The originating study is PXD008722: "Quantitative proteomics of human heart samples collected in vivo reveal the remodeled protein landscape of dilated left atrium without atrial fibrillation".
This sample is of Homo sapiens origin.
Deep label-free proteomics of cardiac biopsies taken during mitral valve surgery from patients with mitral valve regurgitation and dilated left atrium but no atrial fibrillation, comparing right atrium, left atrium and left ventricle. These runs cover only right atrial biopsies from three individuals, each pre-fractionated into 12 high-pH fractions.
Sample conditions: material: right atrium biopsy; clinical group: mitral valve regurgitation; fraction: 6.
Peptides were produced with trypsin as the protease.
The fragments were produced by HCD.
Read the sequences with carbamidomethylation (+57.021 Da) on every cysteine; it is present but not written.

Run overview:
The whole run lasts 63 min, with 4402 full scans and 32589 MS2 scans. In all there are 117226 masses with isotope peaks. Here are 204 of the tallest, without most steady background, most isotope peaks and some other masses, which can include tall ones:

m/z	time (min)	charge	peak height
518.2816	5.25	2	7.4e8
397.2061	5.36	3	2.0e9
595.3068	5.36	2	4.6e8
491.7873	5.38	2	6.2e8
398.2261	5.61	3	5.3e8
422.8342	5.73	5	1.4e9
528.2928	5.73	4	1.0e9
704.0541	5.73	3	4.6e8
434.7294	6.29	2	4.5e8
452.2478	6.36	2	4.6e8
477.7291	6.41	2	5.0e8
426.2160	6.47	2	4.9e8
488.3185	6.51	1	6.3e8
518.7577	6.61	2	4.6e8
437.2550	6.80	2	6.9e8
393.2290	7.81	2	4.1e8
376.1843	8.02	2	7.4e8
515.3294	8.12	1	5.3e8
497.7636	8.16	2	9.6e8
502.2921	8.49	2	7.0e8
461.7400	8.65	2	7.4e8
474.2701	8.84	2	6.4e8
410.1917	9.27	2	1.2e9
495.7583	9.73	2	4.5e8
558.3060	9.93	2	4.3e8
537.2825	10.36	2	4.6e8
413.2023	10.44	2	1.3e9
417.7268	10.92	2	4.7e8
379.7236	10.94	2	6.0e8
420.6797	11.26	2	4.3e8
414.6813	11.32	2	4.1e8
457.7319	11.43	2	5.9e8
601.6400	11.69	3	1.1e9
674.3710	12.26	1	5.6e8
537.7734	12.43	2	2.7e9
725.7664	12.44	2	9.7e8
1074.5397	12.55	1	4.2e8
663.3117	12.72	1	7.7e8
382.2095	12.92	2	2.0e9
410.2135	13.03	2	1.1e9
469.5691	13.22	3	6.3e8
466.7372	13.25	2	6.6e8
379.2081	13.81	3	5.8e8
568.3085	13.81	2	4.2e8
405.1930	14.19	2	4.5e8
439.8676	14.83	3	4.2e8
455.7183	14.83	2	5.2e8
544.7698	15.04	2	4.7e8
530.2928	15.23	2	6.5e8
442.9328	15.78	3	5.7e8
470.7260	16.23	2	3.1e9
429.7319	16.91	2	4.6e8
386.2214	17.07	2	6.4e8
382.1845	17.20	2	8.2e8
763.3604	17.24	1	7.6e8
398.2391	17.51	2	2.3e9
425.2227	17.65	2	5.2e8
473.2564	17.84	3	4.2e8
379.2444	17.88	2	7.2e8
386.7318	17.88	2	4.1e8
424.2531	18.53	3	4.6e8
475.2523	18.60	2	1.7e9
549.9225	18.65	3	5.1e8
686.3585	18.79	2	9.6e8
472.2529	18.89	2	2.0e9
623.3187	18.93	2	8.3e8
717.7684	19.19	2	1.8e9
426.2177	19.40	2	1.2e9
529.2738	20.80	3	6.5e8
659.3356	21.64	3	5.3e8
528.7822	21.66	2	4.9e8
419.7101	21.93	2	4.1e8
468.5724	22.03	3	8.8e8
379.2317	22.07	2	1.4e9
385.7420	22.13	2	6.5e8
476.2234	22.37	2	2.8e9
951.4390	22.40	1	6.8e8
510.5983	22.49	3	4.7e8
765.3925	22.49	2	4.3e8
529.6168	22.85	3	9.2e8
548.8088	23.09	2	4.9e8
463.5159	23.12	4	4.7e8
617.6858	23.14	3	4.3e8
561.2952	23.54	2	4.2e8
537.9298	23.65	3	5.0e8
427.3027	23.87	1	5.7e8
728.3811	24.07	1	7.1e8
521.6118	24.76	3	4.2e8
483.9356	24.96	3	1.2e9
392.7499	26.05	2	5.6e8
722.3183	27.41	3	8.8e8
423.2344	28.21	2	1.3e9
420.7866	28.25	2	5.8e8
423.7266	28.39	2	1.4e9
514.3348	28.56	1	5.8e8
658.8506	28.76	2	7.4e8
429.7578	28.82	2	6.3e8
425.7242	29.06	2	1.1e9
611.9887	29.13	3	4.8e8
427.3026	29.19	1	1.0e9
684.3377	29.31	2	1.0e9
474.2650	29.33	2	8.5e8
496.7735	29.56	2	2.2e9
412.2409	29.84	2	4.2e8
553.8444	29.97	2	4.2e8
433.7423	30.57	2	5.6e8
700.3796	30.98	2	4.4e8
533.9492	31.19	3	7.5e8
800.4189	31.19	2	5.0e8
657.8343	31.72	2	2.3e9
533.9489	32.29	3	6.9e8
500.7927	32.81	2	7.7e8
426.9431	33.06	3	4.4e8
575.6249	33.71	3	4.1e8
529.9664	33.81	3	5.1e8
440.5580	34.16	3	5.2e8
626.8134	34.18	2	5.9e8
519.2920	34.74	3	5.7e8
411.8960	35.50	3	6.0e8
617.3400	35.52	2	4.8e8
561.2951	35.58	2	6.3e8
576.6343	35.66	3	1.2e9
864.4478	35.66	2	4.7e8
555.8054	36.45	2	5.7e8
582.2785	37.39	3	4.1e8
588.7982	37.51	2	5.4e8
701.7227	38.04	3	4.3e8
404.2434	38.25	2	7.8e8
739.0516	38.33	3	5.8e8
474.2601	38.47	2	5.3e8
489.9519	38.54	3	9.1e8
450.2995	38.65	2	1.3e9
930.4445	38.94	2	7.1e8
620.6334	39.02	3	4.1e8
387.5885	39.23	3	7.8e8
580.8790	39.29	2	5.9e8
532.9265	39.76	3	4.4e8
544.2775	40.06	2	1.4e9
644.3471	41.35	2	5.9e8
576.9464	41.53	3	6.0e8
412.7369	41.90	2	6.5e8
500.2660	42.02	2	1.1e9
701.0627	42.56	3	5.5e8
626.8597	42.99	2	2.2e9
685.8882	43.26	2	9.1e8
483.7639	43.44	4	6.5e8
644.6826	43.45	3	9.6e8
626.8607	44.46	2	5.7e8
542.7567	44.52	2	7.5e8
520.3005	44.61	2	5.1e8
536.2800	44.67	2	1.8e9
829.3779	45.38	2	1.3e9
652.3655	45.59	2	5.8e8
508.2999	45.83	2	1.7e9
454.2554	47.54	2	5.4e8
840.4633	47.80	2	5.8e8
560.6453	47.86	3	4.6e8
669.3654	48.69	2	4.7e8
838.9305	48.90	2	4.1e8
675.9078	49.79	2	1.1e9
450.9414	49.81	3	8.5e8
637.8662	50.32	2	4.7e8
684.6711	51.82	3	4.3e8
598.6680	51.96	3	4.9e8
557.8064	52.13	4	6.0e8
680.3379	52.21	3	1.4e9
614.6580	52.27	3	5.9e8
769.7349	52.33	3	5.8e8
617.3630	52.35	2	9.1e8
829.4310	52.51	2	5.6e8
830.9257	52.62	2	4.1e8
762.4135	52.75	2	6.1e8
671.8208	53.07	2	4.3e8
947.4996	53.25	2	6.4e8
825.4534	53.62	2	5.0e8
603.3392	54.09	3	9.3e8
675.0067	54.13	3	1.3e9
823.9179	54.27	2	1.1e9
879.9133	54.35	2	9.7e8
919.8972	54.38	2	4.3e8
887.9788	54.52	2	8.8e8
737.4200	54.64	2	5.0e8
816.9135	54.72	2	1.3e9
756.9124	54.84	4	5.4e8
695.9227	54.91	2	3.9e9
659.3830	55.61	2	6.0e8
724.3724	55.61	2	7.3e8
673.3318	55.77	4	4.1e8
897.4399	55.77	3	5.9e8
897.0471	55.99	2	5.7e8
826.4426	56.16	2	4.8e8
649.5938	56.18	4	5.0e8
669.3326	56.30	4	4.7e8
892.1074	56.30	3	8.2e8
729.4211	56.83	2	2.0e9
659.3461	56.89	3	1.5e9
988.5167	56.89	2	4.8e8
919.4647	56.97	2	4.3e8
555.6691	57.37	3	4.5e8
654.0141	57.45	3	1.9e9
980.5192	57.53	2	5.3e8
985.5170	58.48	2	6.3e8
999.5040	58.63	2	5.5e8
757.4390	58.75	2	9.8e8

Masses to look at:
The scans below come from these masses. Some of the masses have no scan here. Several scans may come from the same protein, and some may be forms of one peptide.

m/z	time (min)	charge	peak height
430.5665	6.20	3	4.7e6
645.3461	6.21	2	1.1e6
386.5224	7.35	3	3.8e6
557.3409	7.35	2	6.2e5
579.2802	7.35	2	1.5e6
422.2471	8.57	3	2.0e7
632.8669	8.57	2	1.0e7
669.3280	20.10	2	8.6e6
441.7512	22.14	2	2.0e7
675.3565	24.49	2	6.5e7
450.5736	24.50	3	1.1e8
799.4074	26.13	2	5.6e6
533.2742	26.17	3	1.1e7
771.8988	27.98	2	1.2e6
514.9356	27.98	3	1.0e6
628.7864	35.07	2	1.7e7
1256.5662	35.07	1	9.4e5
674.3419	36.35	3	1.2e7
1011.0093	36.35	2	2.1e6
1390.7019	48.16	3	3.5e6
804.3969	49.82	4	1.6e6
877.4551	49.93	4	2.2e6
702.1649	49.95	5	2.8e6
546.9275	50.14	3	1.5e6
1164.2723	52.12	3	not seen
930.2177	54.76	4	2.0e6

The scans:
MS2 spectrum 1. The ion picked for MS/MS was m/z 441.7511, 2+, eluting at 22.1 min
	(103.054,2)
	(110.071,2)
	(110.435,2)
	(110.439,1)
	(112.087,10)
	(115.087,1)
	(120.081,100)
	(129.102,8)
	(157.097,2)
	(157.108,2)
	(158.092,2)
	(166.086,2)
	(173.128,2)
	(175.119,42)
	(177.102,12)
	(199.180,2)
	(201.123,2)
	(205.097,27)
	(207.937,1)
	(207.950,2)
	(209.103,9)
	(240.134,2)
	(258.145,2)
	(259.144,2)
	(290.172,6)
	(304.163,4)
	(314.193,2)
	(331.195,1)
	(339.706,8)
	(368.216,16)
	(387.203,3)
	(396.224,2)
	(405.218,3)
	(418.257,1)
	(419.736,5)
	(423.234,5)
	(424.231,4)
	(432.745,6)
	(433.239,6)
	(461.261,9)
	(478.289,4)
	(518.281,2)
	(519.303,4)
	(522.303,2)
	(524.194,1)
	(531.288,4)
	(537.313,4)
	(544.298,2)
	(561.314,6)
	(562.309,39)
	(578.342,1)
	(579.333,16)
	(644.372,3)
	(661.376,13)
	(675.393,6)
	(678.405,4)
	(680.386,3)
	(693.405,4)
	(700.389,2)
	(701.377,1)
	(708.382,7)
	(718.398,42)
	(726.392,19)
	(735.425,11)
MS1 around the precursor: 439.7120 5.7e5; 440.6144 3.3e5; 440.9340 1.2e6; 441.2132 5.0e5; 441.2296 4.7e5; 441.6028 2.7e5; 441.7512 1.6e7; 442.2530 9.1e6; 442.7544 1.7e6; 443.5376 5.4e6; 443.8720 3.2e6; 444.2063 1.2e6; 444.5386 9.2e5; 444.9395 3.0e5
Assigned peaks: 175.12 is y1, 478.29 is y3, 579.33 is y4, 290.17 is y4++, 678.41 is y5, 339.71 is y5++, 735.43 is y6, 368.22 is y6++, 205.10 is b2, 304.16 is b3, 708.38 is b6, 157.11 is y1-H2O, 158.09 is y1-NH3, 314.19 is y2-NH3, 461.26 is y3-NH3, 562.31 is y4-NH3, 661.38 is y5-NH3, 331.20 is y5-NH3++, 718.40 is y6-NH3, 387.20 is b4-H2O, 177.10 is a2, 680.39 is a6, 432.75 is parent-H2O++, 433.24 is parent-NH3++, 129.10 is internal-GV-CO, 157.10 is internal-GV, 173.13 is internal-VT-CO, 201.12 is internal-VT, 240.13 is internal-GVT-H2O, 258.15 is internal-GVT, 112.09 is imm R-NH3, 120.08 is imm F
Interpretation: FGVTFRR
Confidence: high

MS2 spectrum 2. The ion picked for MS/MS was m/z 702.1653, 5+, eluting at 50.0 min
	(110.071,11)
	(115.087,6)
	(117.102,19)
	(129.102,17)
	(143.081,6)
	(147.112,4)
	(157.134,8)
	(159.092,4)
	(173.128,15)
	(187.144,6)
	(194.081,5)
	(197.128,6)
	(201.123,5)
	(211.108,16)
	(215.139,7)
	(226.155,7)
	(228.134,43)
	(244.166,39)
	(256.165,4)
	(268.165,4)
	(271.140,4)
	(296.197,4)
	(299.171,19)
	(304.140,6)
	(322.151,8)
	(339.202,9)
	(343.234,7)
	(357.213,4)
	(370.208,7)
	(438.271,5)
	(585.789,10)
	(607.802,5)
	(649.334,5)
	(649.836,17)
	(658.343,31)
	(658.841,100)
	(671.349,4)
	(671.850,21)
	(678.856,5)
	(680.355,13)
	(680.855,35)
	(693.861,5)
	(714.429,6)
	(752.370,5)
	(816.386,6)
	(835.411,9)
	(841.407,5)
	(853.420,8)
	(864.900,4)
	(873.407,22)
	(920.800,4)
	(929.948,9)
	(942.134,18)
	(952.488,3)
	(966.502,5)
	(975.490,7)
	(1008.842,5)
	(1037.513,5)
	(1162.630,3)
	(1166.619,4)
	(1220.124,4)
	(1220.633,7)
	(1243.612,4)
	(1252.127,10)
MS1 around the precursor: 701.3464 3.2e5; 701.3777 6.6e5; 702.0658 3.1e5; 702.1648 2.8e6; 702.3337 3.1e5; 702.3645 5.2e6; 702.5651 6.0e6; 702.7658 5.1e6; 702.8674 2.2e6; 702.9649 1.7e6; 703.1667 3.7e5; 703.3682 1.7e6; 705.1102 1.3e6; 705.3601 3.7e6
Assigned peaks: 147.11 is y1, 244.17 is y2, 343.23 is y3, 714.43 is y6, 1162.63 is y10, 678.86 is y12++, 816.39 is y14++, 873.41 is y15++, 929.95 is y16++, 1252.13 is y22++, 942.13 is y25+++, 1008.84 is y27+++, 228.13 is b2, 299.17 is b3, 370.21 is b4, 129.10 is y1-H2O, 226.16 is y2-H2O, 841.41 is y15-CH4SO++, 864.90 is y15-NH3++, 1220.12 is y22-CH4SO++, 1243.61 is y22-NH3++, 211.11 is b2-NH3, 256.17 is internal-AAL, 271.14 is internal-QAA, 304.14 is internal-PSH-H2O, 322.15 is internal-PSH, 357.21 is internal-AALT, 110.07 is imm H, 159.09 is imm W, 1220.63 is y22-CH4SO++ isotope
Interpretation: VQAALTVPSHPYGITLLNCDGHSM(+15.99)TLGWKVPK
Confidence: fairly high

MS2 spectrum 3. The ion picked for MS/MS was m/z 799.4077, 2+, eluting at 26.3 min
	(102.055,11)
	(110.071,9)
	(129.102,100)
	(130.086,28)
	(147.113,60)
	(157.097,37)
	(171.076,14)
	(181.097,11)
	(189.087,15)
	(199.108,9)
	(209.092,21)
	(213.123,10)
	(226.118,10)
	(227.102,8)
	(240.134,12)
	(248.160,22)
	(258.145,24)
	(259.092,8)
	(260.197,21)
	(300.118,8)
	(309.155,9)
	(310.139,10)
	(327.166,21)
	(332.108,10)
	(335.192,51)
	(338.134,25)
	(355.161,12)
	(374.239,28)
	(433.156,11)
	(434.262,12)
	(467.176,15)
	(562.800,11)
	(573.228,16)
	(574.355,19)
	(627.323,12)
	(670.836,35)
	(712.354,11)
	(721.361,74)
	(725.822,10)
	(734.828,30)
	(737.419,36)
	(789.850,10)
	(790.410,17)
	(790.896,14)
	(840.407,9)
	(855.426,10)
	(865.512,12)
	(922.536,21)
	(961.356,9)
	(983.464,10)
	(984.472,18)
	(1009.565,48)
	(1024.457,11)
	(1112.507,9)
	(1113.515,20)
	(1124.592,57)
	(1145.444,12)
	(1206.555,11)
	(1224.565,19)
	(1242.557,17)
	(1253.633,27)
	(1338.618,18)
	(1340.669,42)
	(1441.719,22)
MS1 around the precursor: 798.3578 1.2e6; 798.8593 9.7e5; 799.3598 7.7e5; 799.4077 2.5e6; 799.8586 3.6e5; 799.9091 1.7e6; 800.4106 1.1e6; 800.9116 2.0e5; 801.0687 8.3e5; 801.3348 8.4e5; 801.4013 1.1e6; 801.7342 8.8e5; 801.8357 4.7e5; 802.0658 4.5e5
Assigned peaks: 147.11 is y1, 260.20 is y2, 374.24 is y3, 574.36 is y5, 737.42 is y6, 865.51 is y7, 922.54 is y8, 1009.57 is y9, 1124.59 is y10, 562.80 is y10++, 1253.63 is y11, 627.32 is y11++, 1340.67 is y12, 670.84 is y12++, 1441.72 is y13, 721.36 is y13++, 157.10 is b2, 258.15 is b3, 1024.46 is b10, 1224.57 is b12, 1338.62 is b13, 130.09 is y1-NH3, 712.35 is y13-H2O++, 240.13 is b3-H2O, 327.17 is b4-H2O, 1206.56 is b12-H2O, 129.10 is a2, 790.90 is parent-NH3++, 171.08 is internal-TS-H2O, 189.09 is internal-TS, 332.11 is internal-SED, 433.16 is internal-TSED, 102.06 is imm E
Interpretation: GVTSEDSGKYSINIK
Confidence: high

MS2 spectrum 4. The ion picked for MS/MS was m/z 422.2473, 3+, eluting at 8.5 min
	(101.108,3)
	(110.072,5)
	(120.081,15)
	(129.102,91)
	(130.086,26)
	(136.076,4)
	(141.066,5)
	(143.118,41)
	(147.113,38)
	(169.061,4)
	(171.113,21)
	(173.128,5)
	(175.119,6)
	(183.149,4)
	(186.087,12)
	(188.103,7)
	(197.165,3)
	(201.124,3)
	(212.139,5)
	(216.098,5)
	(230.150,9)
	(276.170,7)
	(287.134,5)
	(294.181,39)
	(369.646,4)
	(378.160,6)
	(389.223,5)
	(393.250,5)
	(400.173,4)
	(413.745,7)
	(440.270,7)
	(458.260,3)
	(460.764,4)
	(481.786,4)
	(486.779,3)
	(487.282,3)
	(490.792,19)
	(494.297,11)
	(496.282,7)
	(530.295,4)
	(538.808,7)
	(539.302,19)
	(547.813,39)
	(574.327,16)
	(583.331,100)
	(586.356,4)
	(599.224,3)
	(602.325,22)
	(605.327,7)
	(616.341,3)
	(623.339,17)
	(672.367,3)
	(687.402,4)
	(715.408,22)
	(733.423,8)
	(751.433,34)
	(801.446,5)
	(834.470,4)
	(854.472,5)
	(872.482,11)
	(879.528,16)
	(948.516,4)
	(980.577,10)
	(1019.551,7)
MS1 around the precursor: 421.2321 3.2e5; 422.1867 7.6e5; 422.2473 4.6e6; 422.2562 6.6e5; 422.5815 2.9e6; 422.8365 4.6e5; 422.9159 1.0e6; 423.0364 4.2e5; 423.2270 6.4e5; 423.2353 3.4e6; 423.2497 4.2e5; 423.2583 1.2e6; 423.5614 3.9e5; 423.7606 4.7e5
Assigned peaks: 147.11 is y1, 294.18 is y2, 393.25 is y3, 494.30 is y4, 623.34 is y5, 751.43 is y6, 879.53 is y7, 440.27 is y7++, 980.58 is y8, 490.79 is y8++, 547.81 is y9++, 583.33 is y10++, 389.22 is y10+++, 171.11 is b2, 872.48 is b8, 129.10 is y1-H2O, 130.09 is y1-NH3, 276.17 is y2-H2O, 605.33 is y5-H2O, 733.42 is y6-H2O, 481.79 is y8-H2O++, 538.81 is y9-H2O++, 539.30 is y9-NH3++, 574.33 is y10-H2O++, 496.28 is b5-H2O, 854.47 is b8-H2O, 143.12 is a2, 173.13 is internal-TV-CO, 186.09 is internal-AN, 188.10 is internal-NT-CO, 201.12 is internal-TV, 212.14 is internal-TK-H2O, 216.10 is internal-NT, 230.15 is internal-TK, 287.13 is internal-ANT, 458.26 is internal-KETV, 101.11 is imm K, 120.08 is imm F
Interpretation: VANTKKETVFK
Confidence: high

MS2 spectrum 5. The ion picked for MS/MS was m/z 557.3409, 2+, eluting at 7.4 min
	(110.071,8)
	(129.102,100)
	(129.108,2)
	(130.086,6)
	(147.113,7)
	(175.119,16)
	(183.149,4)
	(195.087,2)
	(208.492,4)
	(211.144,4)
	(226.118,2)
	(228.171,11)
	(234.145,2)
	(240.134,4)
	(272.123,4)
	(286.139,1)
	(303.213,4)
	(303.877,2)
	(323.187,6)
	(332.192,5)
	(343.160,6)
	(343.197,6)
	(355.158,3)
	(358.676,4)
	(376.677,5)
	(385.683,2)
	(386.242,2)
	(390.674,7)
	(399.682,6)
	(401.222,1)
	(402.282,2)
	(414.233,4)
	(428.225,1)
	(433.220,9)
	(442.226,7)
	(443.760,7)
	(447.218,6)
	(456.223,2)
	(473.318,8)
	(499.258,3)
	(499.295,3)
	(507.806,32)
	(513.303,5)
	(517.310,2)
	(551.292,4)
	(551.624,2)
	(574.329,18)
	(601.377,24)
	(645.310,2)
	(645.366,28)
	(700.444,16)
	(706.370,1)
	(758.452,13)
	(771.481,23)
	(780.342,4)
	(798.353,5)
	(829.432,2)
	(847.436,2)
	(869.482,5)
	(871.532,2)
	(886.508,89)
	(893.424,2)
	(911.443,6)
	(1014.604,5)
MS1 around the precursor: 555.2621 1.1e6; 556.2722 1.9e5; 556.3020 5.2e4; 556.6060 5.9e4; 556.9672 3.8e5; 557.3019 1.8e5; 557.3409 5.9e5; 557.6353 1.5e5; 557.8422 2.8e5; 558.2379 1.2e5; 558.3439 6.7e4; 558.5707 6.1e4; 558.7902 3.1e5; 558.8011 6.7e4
Assigned peaks: 175.12 is y1, 303.21 is y2, 402.28 is y3, 473.32 is y4, 601.38 is y5, 700.44 is y6, 771.48 is y7, 386.24 is y7++, 886.51 is y8, 443.76 is y8++, 1014.60 is y9, 507.81 is y9++, 228.17 is b2, 343.20 is b3, 414.23 is b4, 513.30 is b5, 869.48 is y8-NH3, 499.30 is y9-NH3++, 211.14 is b2-NH3, 286.14 is internal-DAV
Interpretation: VKDAVQAVKR
Confidence: high

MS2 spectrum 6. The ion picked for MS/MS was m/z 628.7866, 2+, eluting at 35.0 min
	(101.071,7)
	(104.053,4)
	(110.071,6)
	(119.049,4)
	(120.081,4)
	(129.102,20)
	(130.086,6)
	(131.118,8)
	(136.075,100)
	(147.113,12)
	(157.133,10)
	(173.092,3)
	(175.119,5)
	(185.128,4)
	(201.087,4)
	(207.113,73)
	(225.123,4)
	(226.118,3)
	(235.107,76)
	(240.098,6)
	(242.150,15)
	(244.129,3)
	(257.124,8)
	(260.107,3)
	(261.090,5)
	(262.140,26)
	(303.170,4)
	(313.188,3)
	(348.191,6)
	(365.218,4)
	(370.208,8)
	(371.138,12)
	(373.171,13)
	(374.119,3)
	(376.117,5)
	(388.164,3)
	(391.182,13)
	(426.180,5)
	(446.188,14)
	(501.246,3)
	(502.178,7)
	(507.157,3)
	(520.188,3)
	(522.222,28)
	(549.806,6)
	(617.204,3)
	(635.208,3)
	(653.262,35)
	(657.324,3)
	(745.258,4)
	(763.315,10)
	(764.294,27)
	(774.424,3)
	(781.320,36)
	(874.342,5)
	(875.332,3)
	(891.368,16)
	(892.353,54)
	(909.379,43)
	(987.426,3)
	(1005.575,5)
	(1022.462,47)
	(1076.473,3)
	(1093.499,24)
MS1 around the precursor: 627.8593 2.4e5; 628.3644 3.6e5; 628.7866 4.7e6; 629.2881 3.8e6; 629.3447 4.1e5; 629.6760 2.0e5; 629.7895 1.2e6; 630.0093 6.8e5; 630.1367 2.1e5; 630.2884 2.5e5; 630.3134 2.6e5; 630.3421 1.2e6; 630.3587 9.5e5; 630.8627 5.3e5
Assigned peaks: 147.11 is y1, 262.14 is y2, 391.18 is y3, 522.22 is y4, 653.26 is y5, 781.32 is y6, 909.38 is y7, 1022.46 is y8, 1093.50 is y9, 235.11 is b2, 348.19 is b3, 129.10 is y1-H2O, 130.09 is y1-NH3, 244.13 is y2-H2O, 373.17 is y3-H2O, 763.32 is y6-H2O, 764.29 is y6-NH3, 891.37 is y7-H2O, 892.35 is y7-NH3, 446.19 is y7-H2O++, 1076.47 is y9-NH3, 207.11 is a2, 157.13 is internal-AI-CO, 185.13 is internal-AI, 242.15 is internal-IQ, 257.12 is internal-QQ, 260.11 is internal-QM, 261.09 is internal-ME, 313.19 is internal-AIQ, 370.21 is internal-IQQ, 376.12 is internal-MED, 388.16 is internal-QQM, 501.25 is internal-IQQM, 507.16 is internal-MMED, 520.19 is internal-QMME, 101.07 is imm Q, 104.05 is imm M, 136.08 is imm Y
Interpretation: YAIQQMMEDK
Confidence: high

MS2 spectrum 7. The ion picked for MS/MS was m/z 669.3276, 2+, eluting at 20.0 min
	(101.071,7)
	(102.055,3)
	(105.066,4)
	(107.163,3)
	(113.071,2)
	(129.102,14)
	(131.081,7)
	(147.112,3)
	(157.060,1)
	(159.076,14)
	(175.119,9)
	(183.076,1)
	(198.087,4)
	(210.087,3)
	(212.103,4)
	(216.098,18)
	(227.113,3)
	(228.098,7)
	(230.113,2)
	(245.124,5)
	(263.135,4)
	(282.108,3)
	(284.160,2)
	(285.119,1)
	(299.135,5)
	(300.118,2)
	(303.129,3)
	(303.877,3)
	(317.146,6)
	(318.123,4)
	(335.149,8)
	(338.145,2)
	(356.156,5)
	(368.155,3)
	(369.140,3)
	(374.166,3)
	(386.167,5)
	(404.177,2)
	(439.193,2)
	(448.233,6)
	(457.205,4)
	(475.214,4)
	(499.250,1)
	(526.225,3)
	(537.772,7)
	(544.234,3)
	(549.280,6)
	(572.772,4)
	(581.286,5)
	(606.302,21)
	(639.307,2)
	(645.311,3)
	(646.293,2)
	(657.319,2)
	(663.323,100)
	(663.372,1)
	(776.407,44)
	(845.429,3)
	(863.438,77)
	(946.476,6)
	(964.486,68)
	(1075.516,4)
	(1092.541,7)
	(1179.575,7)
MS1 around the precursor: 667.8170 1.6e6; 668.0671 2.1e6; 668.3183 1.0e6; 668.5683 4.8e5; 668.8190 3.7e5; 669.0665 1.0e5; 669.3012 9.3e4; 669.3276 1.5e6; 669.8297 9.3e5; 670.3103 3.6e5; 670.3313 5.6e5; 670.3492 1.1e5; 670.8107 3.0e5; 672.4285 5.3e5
Assigned peaks: 175.12 is y1, 335.15 is y2, 448.23 is y3, 549.28 is y4, 606.30 is y5, 663.32 is y6, 776.41 is y7, 863.44 is y8, 964.49 is y9, 1092.54 is y10, 1179.58 is y11, 159.08 is b2, 374.17 is b4, 475.21 is b5, 318.12 is y2-NH3, 645.31 is y6-H2O, 646.29 is y6-NH3, 845.43 is y8-H2O, 946.48 is y9-H2O, 1075.52 is y10-NH3, 537.77 is y10-H2O++, 581.29 is y11-H2O++, 228.10 is b3-H2O, 356.16 is b4-H2O, 457.21 is b5-H2O, 544.23 is b6-H2O, 657.32 is b7-H2O, 131.08 is a2, 198.09 is internal-SQ-H2O, 212.10 is internal-QT-H2O, 216.10 is internal-SQ, 230.11 is internal-QT, 285.12 is internal-SSQ-H2O, 299.14 is internal-SQT-H2O, 303.13 is internal-SSQ, 317.15 is internal-SQT, 404.18 is internal-SSQT, 101.07 is imm Q
Interpretation: ASSQTSLGGTICR
Confidence: high

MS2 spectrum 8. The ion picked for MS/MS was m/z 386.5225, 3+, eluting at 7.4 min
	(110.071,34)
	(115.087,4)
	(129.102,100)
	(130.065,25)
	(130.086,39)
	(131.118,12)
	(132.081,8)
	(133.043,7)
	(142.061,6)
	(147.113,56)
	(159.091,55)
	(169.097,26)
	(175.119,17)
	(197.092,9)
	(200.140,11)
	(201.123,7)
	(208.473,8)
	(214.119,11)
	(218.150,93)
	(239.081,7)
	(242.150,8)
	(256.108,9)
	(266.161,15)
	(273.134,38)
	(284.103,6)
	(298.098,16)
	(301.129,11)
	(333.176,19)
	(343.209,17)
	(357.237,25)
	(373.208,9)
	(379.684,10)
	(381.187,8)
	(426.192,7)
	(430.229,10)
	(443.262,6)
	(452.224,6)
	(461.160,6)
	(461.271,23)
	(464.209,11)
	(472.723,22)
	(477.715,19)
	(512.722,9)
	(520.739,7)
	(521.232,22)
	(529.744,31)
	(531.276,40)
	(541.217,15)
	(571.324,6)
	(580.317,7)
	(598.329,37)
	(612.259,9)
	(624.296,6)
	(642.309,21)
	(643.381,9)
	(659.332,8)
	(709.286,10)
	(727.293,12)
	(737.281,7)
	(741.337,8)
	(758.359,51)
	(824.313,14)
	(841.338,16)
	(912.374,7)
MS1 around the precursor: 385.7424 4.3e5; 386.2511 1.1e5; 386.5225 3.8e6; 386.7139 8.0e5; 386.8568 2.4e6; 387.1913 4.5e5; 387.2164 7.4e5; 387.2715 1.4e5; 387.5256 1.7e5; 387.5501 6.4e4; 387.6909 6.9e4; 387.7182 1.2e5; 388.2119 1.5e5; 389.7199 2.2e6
Assigned peaks: 147.11 is y1, 218.15 is y2, 333.18 is y3, 461.27 is y4, 598.33 is y5, 758.36 is y6, 379.68 is y6++, 472.72 is y7++, 529.74 is y8++, 214.12 is b2, 129.10 is y1-H2O, 130.09 is y1-NH3, 200.14 is y2-H2O, 201.12 is y2-NH3, 443.26 is y4-H2O, 580.32 is y5-H2O, 741.34 is y6-NH3, 464.21 is y7-NH3++, 520.74 is y8-H2O++, 521.23 is y8-NH3++, 197.09 is b2-NH3, 266.16 is internal-HK, 273.13 is internal-NW-CO, 298.10 is internal-CH, 301.13 is internal-NW, 381.19 is internal-HKD, 426.19 is internal-CHK, 452.22 is internal-HKDA, 461.16 is internal-NWC, 541.22 is internal-CHKD, 110.07 is imm H, 133.04 is imm C(cam), 159.09 is imm W
Interpretation: VNWCHKDAK
Confidence: high

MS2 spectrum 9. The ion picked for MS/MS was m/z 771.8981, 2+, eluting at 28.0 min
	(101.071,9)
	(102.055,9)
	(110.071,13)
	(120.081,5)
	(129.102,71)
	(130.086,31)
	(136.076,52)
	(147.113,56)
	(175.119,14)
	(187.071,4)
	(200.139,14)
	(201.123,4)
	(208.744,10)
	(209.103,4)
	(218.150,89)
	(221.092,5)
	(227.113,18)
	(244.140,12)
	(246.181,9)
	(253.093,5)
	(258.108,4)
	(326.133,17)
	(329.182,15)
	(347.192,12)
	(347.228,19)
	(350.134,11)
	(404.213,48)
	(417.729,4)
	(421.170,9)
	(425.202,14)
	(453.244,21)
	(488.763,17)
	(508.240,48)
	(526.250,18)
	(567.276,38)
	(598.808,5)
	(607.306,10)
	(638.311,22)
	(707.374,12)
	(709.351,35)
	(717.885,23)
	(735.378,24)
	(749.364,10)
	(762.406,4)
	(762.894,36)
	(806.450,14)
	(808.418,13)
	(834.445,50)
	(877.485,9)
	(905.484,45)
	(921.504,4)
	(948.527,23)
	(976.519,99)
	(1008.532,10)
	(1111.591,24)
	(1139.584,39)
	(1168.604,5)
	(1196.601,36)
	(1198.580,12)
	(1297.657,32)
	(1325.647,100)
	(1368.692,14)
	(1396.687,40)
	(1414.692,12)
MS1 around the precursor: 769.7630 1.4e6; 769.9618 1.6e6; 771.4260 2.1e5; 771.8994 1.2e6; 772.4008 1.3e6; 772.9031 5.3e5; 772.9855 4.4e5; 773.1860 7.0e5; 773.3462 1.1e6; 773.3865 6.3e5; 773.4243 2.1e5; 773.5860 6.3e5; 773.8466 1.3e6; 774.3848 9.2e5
Assigned peaks: 147.11 is y1, 218.15 is y2, 347.19 is y3, 404.21 is y4, 567.28 is y5, 638.31 is y6, 709.35 is y7, 808.42 is y8, 921.50 is y9, 1008.53 is y10, 244.14 is b2, 735.38 is b6, 834.45 is b7, 417.73 is b7++, 905.48 is b8, 453.24 is b8++, 976.52 is b9, 488.76 is b9++, 1139.58 is b10, 1196.60 is b11, 598.81 is b11++, 1325.65 is b12, 1396.69 is b13, 129.10 is y1-H2O, 130.09 is y1-NH3, 200.14 is y2-H2O, 201.12 is y2-NH3, 329.18 is y3-H2O, 227.11 is b2-NH3, 806.45 is a7, 877.49 is a8, 948.53 is a9, 1111.59 is a10, 1168.60 is a11, 1297.66 is a12, 1368.69 is a13, 762.89 is parent-H2O++, 187.07 is internal-GE, 221.09 is internal-YG, 258.11 is internal-GEA, 350.13 is internal-YGE, 421.17 is internal-AYGE, 101.07 is imm Q, 102.06 is imm E, 136.08 is imm Y
Interpretation: SRYQSLVAAYGEAK
Confidence: high

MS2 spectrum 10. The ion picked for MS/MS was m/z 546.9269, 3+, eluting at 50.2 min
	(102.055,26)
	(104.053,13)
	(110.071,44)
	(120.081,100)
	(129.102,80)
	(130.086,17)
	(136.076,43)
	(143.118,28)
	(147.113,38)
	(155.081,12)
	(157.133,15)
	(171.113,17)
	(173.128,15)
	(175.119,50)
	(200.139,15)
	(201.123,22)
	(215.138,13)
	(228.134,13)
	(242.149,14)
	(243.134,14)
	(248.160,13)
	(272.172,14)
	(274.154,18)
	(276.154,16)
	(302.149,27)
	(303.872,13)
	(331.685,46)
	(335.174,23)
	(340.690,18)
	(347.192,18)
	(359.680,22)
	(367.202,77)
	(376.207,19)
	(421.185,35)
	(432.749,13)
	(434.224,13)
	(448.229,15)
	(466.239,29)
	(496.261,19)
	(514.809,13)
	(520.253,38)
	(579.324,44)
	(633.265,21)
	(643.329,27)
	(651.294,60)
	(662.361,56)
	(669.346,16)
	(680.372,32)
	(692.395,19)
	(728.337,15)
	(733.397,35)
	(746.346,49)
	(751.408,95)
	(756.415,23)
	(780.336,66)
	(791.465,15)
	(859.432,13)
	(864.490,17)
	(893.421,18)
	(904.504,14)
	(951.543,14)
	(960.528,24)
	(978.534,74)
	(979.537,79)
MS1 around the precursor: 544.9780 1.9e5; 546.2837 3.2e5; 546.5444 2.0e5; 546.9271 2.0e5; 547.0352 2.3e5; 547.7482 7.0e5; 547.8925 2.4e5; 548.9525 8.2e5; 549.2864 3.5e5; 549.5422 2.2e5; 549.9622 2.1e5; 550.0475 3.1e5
Assigned peaks: 175.12 is y1, 421.19 is y3, 520.25 is y4, 651.29 is y5, 780.34 is y6, 893.42 is y7, 633.27 is b6, 746.35 is b7, 859.43 is b8, 728.34 is b7-H2O, 102.06 is imm E, 104.05 is imm M
Interpretation: CDKATGIIEMVMDR
Confidence: high

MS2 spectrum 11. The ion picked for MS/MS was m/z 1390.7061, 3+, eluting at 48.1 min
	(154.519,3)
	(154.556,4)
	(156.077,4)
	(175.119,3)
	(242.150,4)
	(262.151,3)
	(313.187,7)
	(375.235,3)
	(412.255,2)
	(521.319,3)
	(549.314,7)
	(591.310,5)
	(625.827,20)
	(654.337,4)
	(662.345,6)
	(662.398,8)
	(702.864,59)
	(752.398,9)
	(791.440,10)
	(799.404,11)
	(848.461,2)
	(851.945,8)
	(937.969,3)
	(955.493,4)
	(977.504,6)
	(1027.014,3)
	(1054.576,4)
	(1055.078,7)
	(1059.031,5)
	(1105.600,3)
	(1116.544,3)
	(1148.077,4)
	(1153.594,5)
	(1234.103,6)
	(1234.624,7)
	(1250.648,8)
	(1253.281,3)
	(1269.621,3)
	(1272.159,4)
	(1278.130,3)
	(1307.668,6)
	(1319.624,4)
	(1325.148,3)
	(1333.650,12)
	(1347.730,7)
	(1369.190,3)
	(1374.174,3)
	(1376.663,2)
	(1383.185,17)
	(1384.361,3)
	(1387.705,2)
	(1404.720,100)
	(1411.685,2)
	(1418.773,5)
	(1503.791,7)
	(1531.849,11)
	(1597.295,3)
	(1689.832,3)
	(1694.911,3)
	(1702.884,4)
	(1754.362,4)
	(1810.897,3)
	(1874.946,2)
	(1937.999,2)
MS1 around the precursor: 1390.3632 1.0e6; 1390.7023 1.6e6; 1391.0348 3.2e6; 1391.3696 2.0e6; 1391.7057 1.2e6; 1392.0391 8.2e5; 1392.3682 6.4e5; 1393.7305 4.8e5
Assigned peaks: 175.12 is y1, 262.15 is y2, 375.24 is y3, 591.31 is y5, 662.35 is y6, 799.40 is y7, 955.49 is y9, 1153.59 is y11, 1250.65 is y12, 625.83 is y12++, 1307.67 is y13, 654.34 is y13++, 1404.72 is y14, 702.86 is y14++, 1503.79 is y15, 752.40 is y15++, 1702.88 is y17, 851.95 is y17++, 1874.95 is y19, 937.97 is y19++, 1059.03 is y21++, 1116.54 is y22++, 1319.62 is y25++, 1411.69 is y27++, 1689.83 is y32++, 1810.90 is y34++, 242.15 is b2, 313.19 is b3, 412.26 is b4, 549.31 is b5, 662.40 is b6, 791.44 is b7, 848.46 is b8, 977.50 is b9, 1105.60 is b10, 1347.73 is b12, 1418.77 is b13, 1531.85 is b14, 1694.91 is b15, 1938.00 is b17, 1027.01 is b18++, 1148.08 is b20++, 1234.10 is b22++, 1269.62 is b23++, 1333.65 is b24++, 1383.19 is b25++, 1754.36 is b33++, 1387.71 is y14-NH3, 1325.15 is b24-NH3++, 1374.17 is b25-H2O++, 521.32 is a5, 1384.36 is parent-H2O+++
Interpretation: LQAVHLEGEKEIAIYQDDLEGDAQVPGPPTGVHASEISR isolated at M+1
Confidence: high

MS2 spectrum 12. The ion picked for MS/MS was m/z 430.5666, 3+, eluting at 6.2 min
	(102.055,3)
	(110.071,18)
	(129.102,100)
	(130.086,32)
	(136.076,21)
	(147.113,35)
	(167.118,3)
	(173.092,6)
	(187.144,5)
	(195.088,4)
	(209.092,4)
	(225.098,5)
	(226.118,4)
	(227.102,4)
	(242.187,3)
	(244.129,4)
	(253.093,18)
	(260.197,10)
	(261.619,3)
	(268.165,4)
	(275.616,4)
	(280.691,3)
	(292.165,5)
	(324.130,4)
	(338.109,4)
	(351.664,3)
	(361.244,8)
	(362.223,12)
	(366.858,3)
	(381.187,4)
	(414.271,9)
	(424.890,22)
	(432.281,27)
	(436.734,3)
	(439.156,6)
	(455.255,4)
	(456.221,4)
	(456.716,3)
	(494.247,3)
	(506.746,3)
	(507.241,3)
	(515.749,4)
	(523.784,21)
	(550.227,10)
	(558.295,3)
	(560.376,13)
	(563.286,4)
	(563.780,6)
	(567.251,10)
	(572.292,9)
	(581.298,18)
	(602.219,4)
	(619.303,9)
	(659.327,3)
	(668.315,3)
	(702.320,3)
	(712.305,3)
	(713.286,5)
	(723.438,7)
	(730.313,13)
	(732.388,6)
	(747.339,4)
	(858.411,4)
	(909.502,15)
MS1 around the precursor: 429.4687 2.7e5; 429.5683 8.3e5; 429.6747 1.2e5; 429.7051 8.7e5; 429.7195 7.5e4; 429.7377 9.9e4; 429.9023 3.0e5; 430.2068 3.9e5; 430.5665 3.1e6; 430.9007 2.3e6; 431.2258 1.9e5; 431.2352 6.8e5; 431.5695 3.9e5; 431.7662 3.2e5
Assigned peaks: 147.11 is y1, 260.20 is y2, 361.24 is y3, 432.28 is y4, 560.38 is y5, 280.69 is y5++, 723.44 is y6, 362.22 is y6++, 909.50 is y8, 455.26 is y8++, 523.78 is y9++, 581.30 is y10++, 244.13 is b2, 381.19 is b3, 567.25 is b5, 730.31 is b6, 858.41 is b7, 515.75 is b9++, 572.29 is b10++, 129.10 is y1-H2O, 130.09 is y1-NH3, 242.19 is y2-H2O, 414.27 is y4-H2O, 226.12 is b2-H2O, 227.10 is b2-NH3, 550.23 is b5-NH3, 275.62 is b5-NH3++, 712.31 is b6-H2O, 713.29 is b6-NH3, 456.22 is b8-H2O++, 456.72 is b8-NH3++, 506.75 is b9-H2O++, 507.24 is b9-NH3++, 563.29 is b10-H2O++, 563.78 is b10-NH3++, 702.32 is a6, 424.89 is parent-NH3+++, 173.09 is internal-AT, 195.09 is internal-HG, 225.10 is internal-DH-CO, 253.09 is internal-DH, 292.17 is internal-YK, 324.13 is internal-HGE, 439.16 is internal-DHGE, 102.06 is imm E, 110.07 is imm H, 136.08 is imm Y
Interpretation: KDHGEYKATLK
Confidence: high

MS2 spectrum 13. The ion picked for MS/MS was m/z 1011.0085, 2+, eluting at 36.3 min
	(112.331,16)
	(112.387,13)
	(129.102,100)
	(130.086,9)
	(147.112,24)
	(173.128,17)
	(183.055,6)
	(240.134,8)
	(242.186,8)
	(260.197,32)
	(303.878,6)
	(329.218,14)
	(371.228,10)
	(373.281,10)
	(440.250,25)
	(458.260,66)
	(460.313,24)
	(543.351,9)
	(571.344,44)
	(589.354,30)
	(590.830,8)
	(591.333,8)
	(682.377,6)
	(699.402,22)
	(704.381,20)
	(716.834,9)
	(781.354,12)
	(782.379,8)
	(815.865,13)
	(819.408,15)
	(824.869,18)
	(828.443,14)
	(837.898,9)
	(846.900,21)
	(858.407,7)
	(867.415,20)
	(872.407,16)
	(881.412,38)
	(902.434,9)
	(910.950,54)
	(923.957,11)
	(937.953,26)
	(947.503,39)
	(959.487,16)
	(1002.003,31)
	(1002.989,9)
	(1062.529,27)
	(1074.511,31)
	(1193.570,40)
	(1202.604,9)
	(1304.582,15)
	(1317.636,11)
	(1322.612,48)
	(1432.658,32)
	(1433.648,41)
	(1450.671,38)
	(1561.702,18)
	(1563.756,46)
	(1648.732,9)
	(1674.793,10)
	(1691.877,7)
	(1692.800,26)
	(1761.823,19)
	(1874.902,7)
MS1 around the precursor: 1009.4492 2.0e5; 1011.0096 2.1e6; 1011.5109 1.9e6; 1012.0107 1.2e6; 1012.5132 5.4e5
Assigned peaks: 147.11 is y1, 260.20 is y2, 373.28 is y3, 460.31 is y4, 589.35 is y5, 704.38 is y6, 819.41 is y7, 947.50 is y8, 1062.53 is y9, 1193.57 is y10, 1322.61 is y11, 1450.67 is y12, 1563.76 is y13, 782.38 is y13++, 1692.80 is y14, 846.90 is y14++, 910.95 is y15++, 329.22 is b3, 458.26 is b4, 571.34 is b5, 699.40 is b6, 828.44 is b7, 959.49 is b8, 1074.51 is b9, 1202.60 is b10, 1317.64 is b11, 1432.66 is b12, 716.83 is b12++, 1561.70 is b13, 781.35 is b13++, 1648.73 is b14, 824.87 is b14++, 1761.82 is b15, 881.41 is b15++, 1874.90 is b16, 937.95 is b16++, 129.10 is y1-H2O, 130.09 is y1-NH3, 242.19 is y2-H2O, 1433.65 is y12-NH3, 1674.79 is y14-H2O, 837.90 is y14-H2O++, 902.43 is y15-NH3++, 440.25 is b4-H2O, 682.38 is b6-NH3, 815.87 is b14-H2O++, 872.41 is b15-H2O++, 173.13 is a2, 543.35 is a5, 1002.00 is parent-H2O++, 371.23 is internal-LKE
Interpretation: SLKELQEMDKDDESLIK
Confidence: high

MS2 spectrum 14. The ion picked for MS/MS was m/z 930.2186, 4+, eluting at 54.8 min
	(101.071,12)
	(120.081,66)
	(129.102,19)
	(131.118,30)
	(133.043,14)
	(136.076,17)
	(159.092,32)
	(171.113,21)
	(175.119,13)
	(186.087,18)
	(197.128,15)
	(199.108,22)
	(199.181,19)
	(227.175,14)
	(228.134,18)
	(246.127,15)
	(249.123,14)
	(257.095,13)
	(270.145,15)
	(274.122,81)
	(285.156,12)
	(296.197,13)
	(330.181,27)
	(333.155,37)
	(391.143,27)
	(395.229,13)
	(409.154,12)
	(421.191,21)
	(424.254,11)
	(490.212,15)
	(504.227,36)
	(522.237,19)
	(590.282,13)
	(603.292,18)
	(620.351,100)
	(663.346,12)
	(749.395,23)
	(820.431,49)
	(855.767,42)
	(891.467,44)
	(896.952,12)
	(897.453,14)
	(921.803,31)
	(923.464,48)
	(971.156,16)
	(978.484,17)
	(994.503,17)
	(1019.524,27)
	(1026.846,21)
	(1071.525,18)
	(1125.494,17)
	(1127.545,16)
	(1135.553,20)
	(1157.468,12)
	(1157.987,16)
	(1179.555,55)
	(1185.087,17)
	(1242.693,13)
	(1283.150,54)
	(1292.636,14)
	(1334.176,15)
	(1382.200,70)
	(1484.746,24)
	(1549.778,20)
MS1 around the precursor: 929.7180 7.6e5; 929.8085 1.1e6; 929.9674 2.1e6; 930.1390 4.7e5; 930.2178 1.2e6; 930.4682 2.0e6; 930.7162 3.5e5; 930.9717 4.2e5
Assigned peaks: 175.12 is y1, 620.35 is y5, 749.40 is y6, 820.43 is y7, 891.47 is y8, 1019.52 is y9, 1179.56 is y10, 590.28 is y10++, 1292.64 is y11, 1549.78 is y14, 896.95 is y16++, 978.48 is y17++, 1071.53 is y18++, 1135.55 is y19++, 1185.09 is y20++, 1283.15 is y22++, 855.77 is y22+++, 1382.20 is y24++, 921.80 is y24+++, 274.12 is b2, 421.19 is b3, 522.24 is b4, 504.23 is b4-H2O, 603.29 is b5-H2O, 246.13 is a2, 171.11 is internal-PT-CO, 186.09 is internal-QG, 197.13 is internal-PV, 199.11 is internal-PT, 199.18 is internal-LI-CO, 227.18 is internal-LI, 228.13 is internal-VQ, 249.12 is internal-FT, 285.16 is internal-VQG, 296.20 is internal-PVV, 333.16 is internal-QGF, 391.14 is internal-CFT-H2O, 395.23 is internal-PTPV, 409.15 is internal-CFT, 424.25 is internal-PVVQ, 101.07 is imm Q, 120.08 is imm F, 133.04 is imm C(cam), 136.08 is imm Y, 159.09 is imm W, 897.45 is y16++ isotope
Interpretation: LCFTVQGFPTPVVQWYKDGSLICQAAEPGKYR isolated at M+2
Confidence: high

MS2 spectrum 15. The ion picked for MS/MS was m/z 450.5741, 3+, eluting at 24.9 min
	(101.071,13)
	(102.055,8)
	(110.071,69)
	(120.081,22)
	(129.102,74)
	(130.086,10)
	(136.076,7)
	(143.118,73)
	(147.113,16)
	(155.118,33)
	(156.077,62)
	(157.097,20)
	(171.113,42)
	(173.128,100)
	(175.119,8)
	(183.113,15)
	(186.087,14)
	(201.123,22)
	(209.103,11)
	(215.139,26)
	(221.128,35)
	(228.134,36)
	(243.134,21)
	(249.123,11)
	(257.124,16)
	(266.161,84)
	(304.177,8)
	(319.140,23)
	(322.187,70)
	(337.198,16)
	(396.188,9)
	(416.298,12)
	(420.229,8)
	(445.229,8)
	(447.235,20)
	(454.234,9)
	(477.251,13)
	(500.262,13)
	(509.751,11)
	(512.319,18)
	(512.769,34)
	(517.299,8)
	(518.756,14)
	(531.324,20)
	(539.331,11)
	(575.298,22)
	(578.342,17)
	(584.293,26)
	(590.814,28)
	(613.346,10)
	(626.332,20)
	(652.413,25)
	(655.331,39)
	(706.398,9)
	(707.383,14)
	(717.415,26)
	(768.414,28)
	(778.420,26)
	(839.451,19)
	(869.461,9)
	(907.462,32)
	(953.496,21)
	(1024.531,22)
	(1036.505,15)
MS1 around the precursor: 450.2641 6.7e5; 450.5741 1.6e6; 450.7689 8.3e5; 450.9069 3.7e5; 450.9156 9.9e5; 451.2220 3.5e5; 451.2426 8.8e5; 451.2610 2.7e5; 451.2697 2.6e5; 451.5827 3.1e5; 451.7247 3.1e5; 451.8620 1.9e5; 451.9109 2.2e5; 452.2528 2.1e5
Assigned peaks: 147.11 is y1, 578.34 is y4, 707.38 is y5, 778.42 is y6, 907.46 is y7, 454.23 is y7++, 1036.51 is y8, 518.76 is y8++, 575.30 is y9++, 201.12 is b2, 129.10 is y1-H2O, 130.09 is y1-NH3, 445.23 is y7-H2O++, 509.75 is y8-H2O++, 183.11 is b2-H2O, 173.13 is a2, 101.07 is imm Q, 102.06 is imm E, 120.08 is imm F
Interpretation: TVLEEAEFQRK
Confidence: high

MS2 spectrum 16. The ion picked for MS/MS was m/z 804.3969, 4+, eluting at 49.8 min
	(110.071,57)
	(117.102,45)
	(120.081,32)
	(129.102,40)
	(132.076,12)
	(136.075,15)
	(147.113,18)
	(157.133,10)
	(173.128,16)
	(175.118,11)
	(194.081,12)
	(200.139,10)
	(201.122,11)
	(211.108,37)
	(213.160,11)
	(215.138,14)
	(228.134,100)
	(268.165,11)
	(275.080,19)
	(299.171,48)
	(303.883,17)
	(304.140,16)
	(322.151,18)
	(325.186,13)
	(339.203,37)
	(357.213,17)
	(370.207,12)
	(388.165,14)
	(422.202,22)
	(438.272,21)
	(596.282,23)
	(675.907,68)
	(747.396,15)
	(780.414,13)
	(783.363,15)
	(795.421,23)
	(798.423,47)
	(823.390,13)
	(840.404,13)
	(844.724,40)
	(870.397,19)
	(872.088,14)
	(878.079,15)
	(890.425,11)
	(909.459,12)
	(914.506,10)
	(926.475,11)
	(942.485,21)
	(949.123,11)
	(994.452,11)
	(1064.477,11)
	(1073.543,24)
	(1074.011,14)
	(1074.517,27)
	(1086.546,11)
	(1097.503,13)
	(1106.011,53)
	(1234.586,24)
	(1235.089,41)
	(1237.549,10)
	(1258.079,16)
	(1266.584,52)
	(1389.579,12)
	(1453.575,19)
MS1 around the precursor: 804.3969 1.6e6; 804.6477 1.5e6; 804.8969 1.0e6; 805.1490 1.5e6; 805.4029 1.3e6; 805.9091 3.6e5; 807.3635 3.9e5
Assigned peaks: 147.11 is y1, 422.20 is y3, 783.36 is y6, 870.40 is y7, 1064.48 is y9, 1453.58 is y12, 1106.01 is y19++, 1266.58 is y22++, 844.72 is y22+++, 949.12 is y25+++, 228.13 is b2, 299.17 is b3, 370.21 is b4, 129.10 is y1-H2O, 1389.58 is y12-CH4SO, 1074.01 is y19-CH4SO++, 1097.50 is y19-NH3++, 1234.59 is y22-CH4SO++, 1258.08 is y22-NH3++, 211.11 is b2-NH3, 200.14 is a2, 304.14 is internal-PSH-H2O, 322.15 is internal-PSH, 357.21 is internal-AALT, 388.17 is internal-LNC, 110.07 is imm H, 136.08 is imm Y, 1074.52 is y19-CH4SO++ isotope, 1235.09 is y22-CH4SO++ isotope
Interpretation: VQAALTVPSHPYGITLLNCDGHSM(+15.99)TLGW(+31.99)K
Confidence: low

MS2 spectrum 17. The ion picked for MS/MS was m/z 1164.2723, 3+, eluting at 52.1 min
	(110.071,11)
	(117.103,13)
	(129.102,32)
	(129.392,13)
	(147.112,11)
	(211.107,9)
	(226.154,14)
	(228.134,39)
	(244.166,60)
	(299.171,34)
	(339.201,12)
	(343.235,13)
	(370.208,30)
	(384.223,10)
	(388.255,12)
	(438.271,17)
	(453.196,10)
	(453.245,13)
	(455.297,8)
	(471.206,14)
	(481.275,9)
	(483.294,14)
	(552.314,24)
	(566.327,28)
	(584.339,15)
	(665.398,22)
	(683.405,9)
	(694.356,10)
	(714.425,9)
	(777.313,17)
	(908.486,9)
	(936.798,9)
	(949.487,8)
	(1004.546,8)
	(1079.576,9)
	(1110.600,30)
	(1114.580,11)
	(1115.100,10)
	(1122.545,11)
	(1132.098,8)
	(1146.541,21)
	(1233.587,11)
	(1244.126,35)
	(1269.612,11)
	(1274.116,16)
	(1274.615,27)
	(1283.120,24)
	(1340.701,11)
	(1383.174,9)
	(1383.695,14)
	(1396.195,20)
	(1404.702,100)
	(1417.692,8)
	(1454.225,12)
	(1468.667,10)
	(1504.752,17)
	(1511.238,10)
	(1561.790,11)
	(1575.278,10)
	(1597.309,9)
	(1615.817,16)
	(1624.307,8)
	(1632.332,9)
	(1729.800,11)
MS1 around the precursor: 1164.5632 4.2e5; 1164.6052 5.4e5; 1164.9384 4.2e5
Against scan 2, the neutral mass is about 16.00 Da lighter. The peaks in common include that scan's b2, b3, b4, y1, y2, y3 and y6. Shifted by that mass, divided by the ion's charge: scan 2's y22++ to 1244.13.
Assigned peaks: 147.11 is y1, 244.17 is y2, 343.24 is y3, 714.43 is y6, 1340.70 is y12, 1729.80 is y15, 1244.13 is y22++, 1404.70 is y25++, 1454.23 is y26++, 1504.75 is y27++, 1632.33 is y30++, 228.13 is b2, 299.17 is b3, 370.21 is b4, 483.29 is b5, 584.34 is b6, 683.41 is b7, 1004.55 is b10, 1417.69 is b27++, 1624.31 is b30++, 129.10 is y1-H2O, 226.15 is y2-H2O, 1396.20 is y25-NH3++, 211.11 is b2-NH3, 566.33 is b6-H2O, 665.40 is b7-H2O, 1615.82 is b30-NH3++, 455.30 is a5, 384.22 is internal-QAAL, 110.07 is imm H
Interpretation: VQAALTVPSHPYGITLLNCDGHSMTLGWKVPK
Confidence: fairly high

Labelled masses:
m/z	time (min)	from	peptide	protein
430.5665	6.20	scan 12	KDHGEYKATLK	MYOM2
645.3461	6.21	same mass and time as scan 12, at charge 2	KDHGEYKATLK	MYOM2
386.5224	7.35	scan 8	VNWCHKDAK	MYOM2
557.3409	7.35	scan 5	VKDAVQAVKR	ODR4
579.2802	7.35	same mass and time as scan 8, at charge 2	VNWCHKDAK	MYOM2
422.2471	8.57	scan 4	VANTKKETVFK	MYOM2
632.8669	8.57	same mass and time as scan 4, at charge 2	VANTKKETVFK	MYOM2
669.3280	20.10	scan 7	ASSQTSLGGTICR	MYOM2
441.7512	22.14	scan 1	FGVTFRR	MYOM2
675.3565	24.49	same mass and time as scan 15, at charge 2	TVLEEAEFQRK	MYOM2
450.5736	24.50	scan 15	TVLEEAEFQRK	MYOM2
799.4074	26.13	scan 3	GVTSEDSGKYSINIK	MYOM2
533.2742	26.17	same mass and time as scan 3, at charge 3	GVTSEDSGKYSINIK	MYOM2
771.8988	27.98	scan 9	SRYQSLVAAYGEAK	MYOM2
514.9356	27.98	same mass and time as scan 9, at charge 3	SRYQSLVAAYGEAK	MYOM2
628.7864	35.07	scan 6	YAIQQMMEDK	MYOM2
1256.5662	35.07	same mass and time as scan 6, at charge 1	YAIQQMMEDK	MYOM2
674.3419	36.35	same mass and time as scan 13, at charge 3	SLKELQEMDKDDESLIK	ARHGDIB
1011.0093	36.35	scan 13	SLKELQEMDKDDESLIK	ARHGDIB
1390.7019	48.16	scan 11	LQAVHLEGEKEIAIYQDDLEGDAQVPGPPTGVHASEISR isolated at M+1	MYOM2
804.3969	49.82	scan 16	VQAALTVPSHPYGITLLNCDGHSM(+15.99)TLGW(+31.99)K (only a guess)	MYOM2, if the peptide is right
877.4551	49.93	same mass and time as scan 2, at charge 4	VQAALTVPSHPYGITLLNCDGHSM(+15.99)TLGWKVPK	MYOM2
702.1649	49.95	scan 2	VQAALTVPSHPYGITLLNCDGHSM(+15.99)TLGWKVPK	MYOM2
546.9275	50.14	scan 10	CDKATGIIEMVMDR	MYOM2
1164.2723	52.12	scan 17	VQAALTVPSHPYGITLLNCDGHSMTLGWKVPK	MYOM2
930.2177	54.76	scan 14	LCFTVQGFPTPVVQWYKDGSLICQAAEPGKYR isolated at M+2	MYOM2

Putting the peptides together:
- Scans 1, 2, 3, 4, 6, 7, 8, 9, 10, 11, 12, 14, 15 and 17: 13 peptides of Myomesin-2 (MYOM2, P54296). These scans cover residues 57-69, 87-100, 129-138, 173-204, 284-290, 486-524, 704-735, 1066-1079, 1112-1122, 1152-1162, 1193-1203, 1262-1270 and 1407-1421 of its 1465 residues. Scan 16 may belong here too.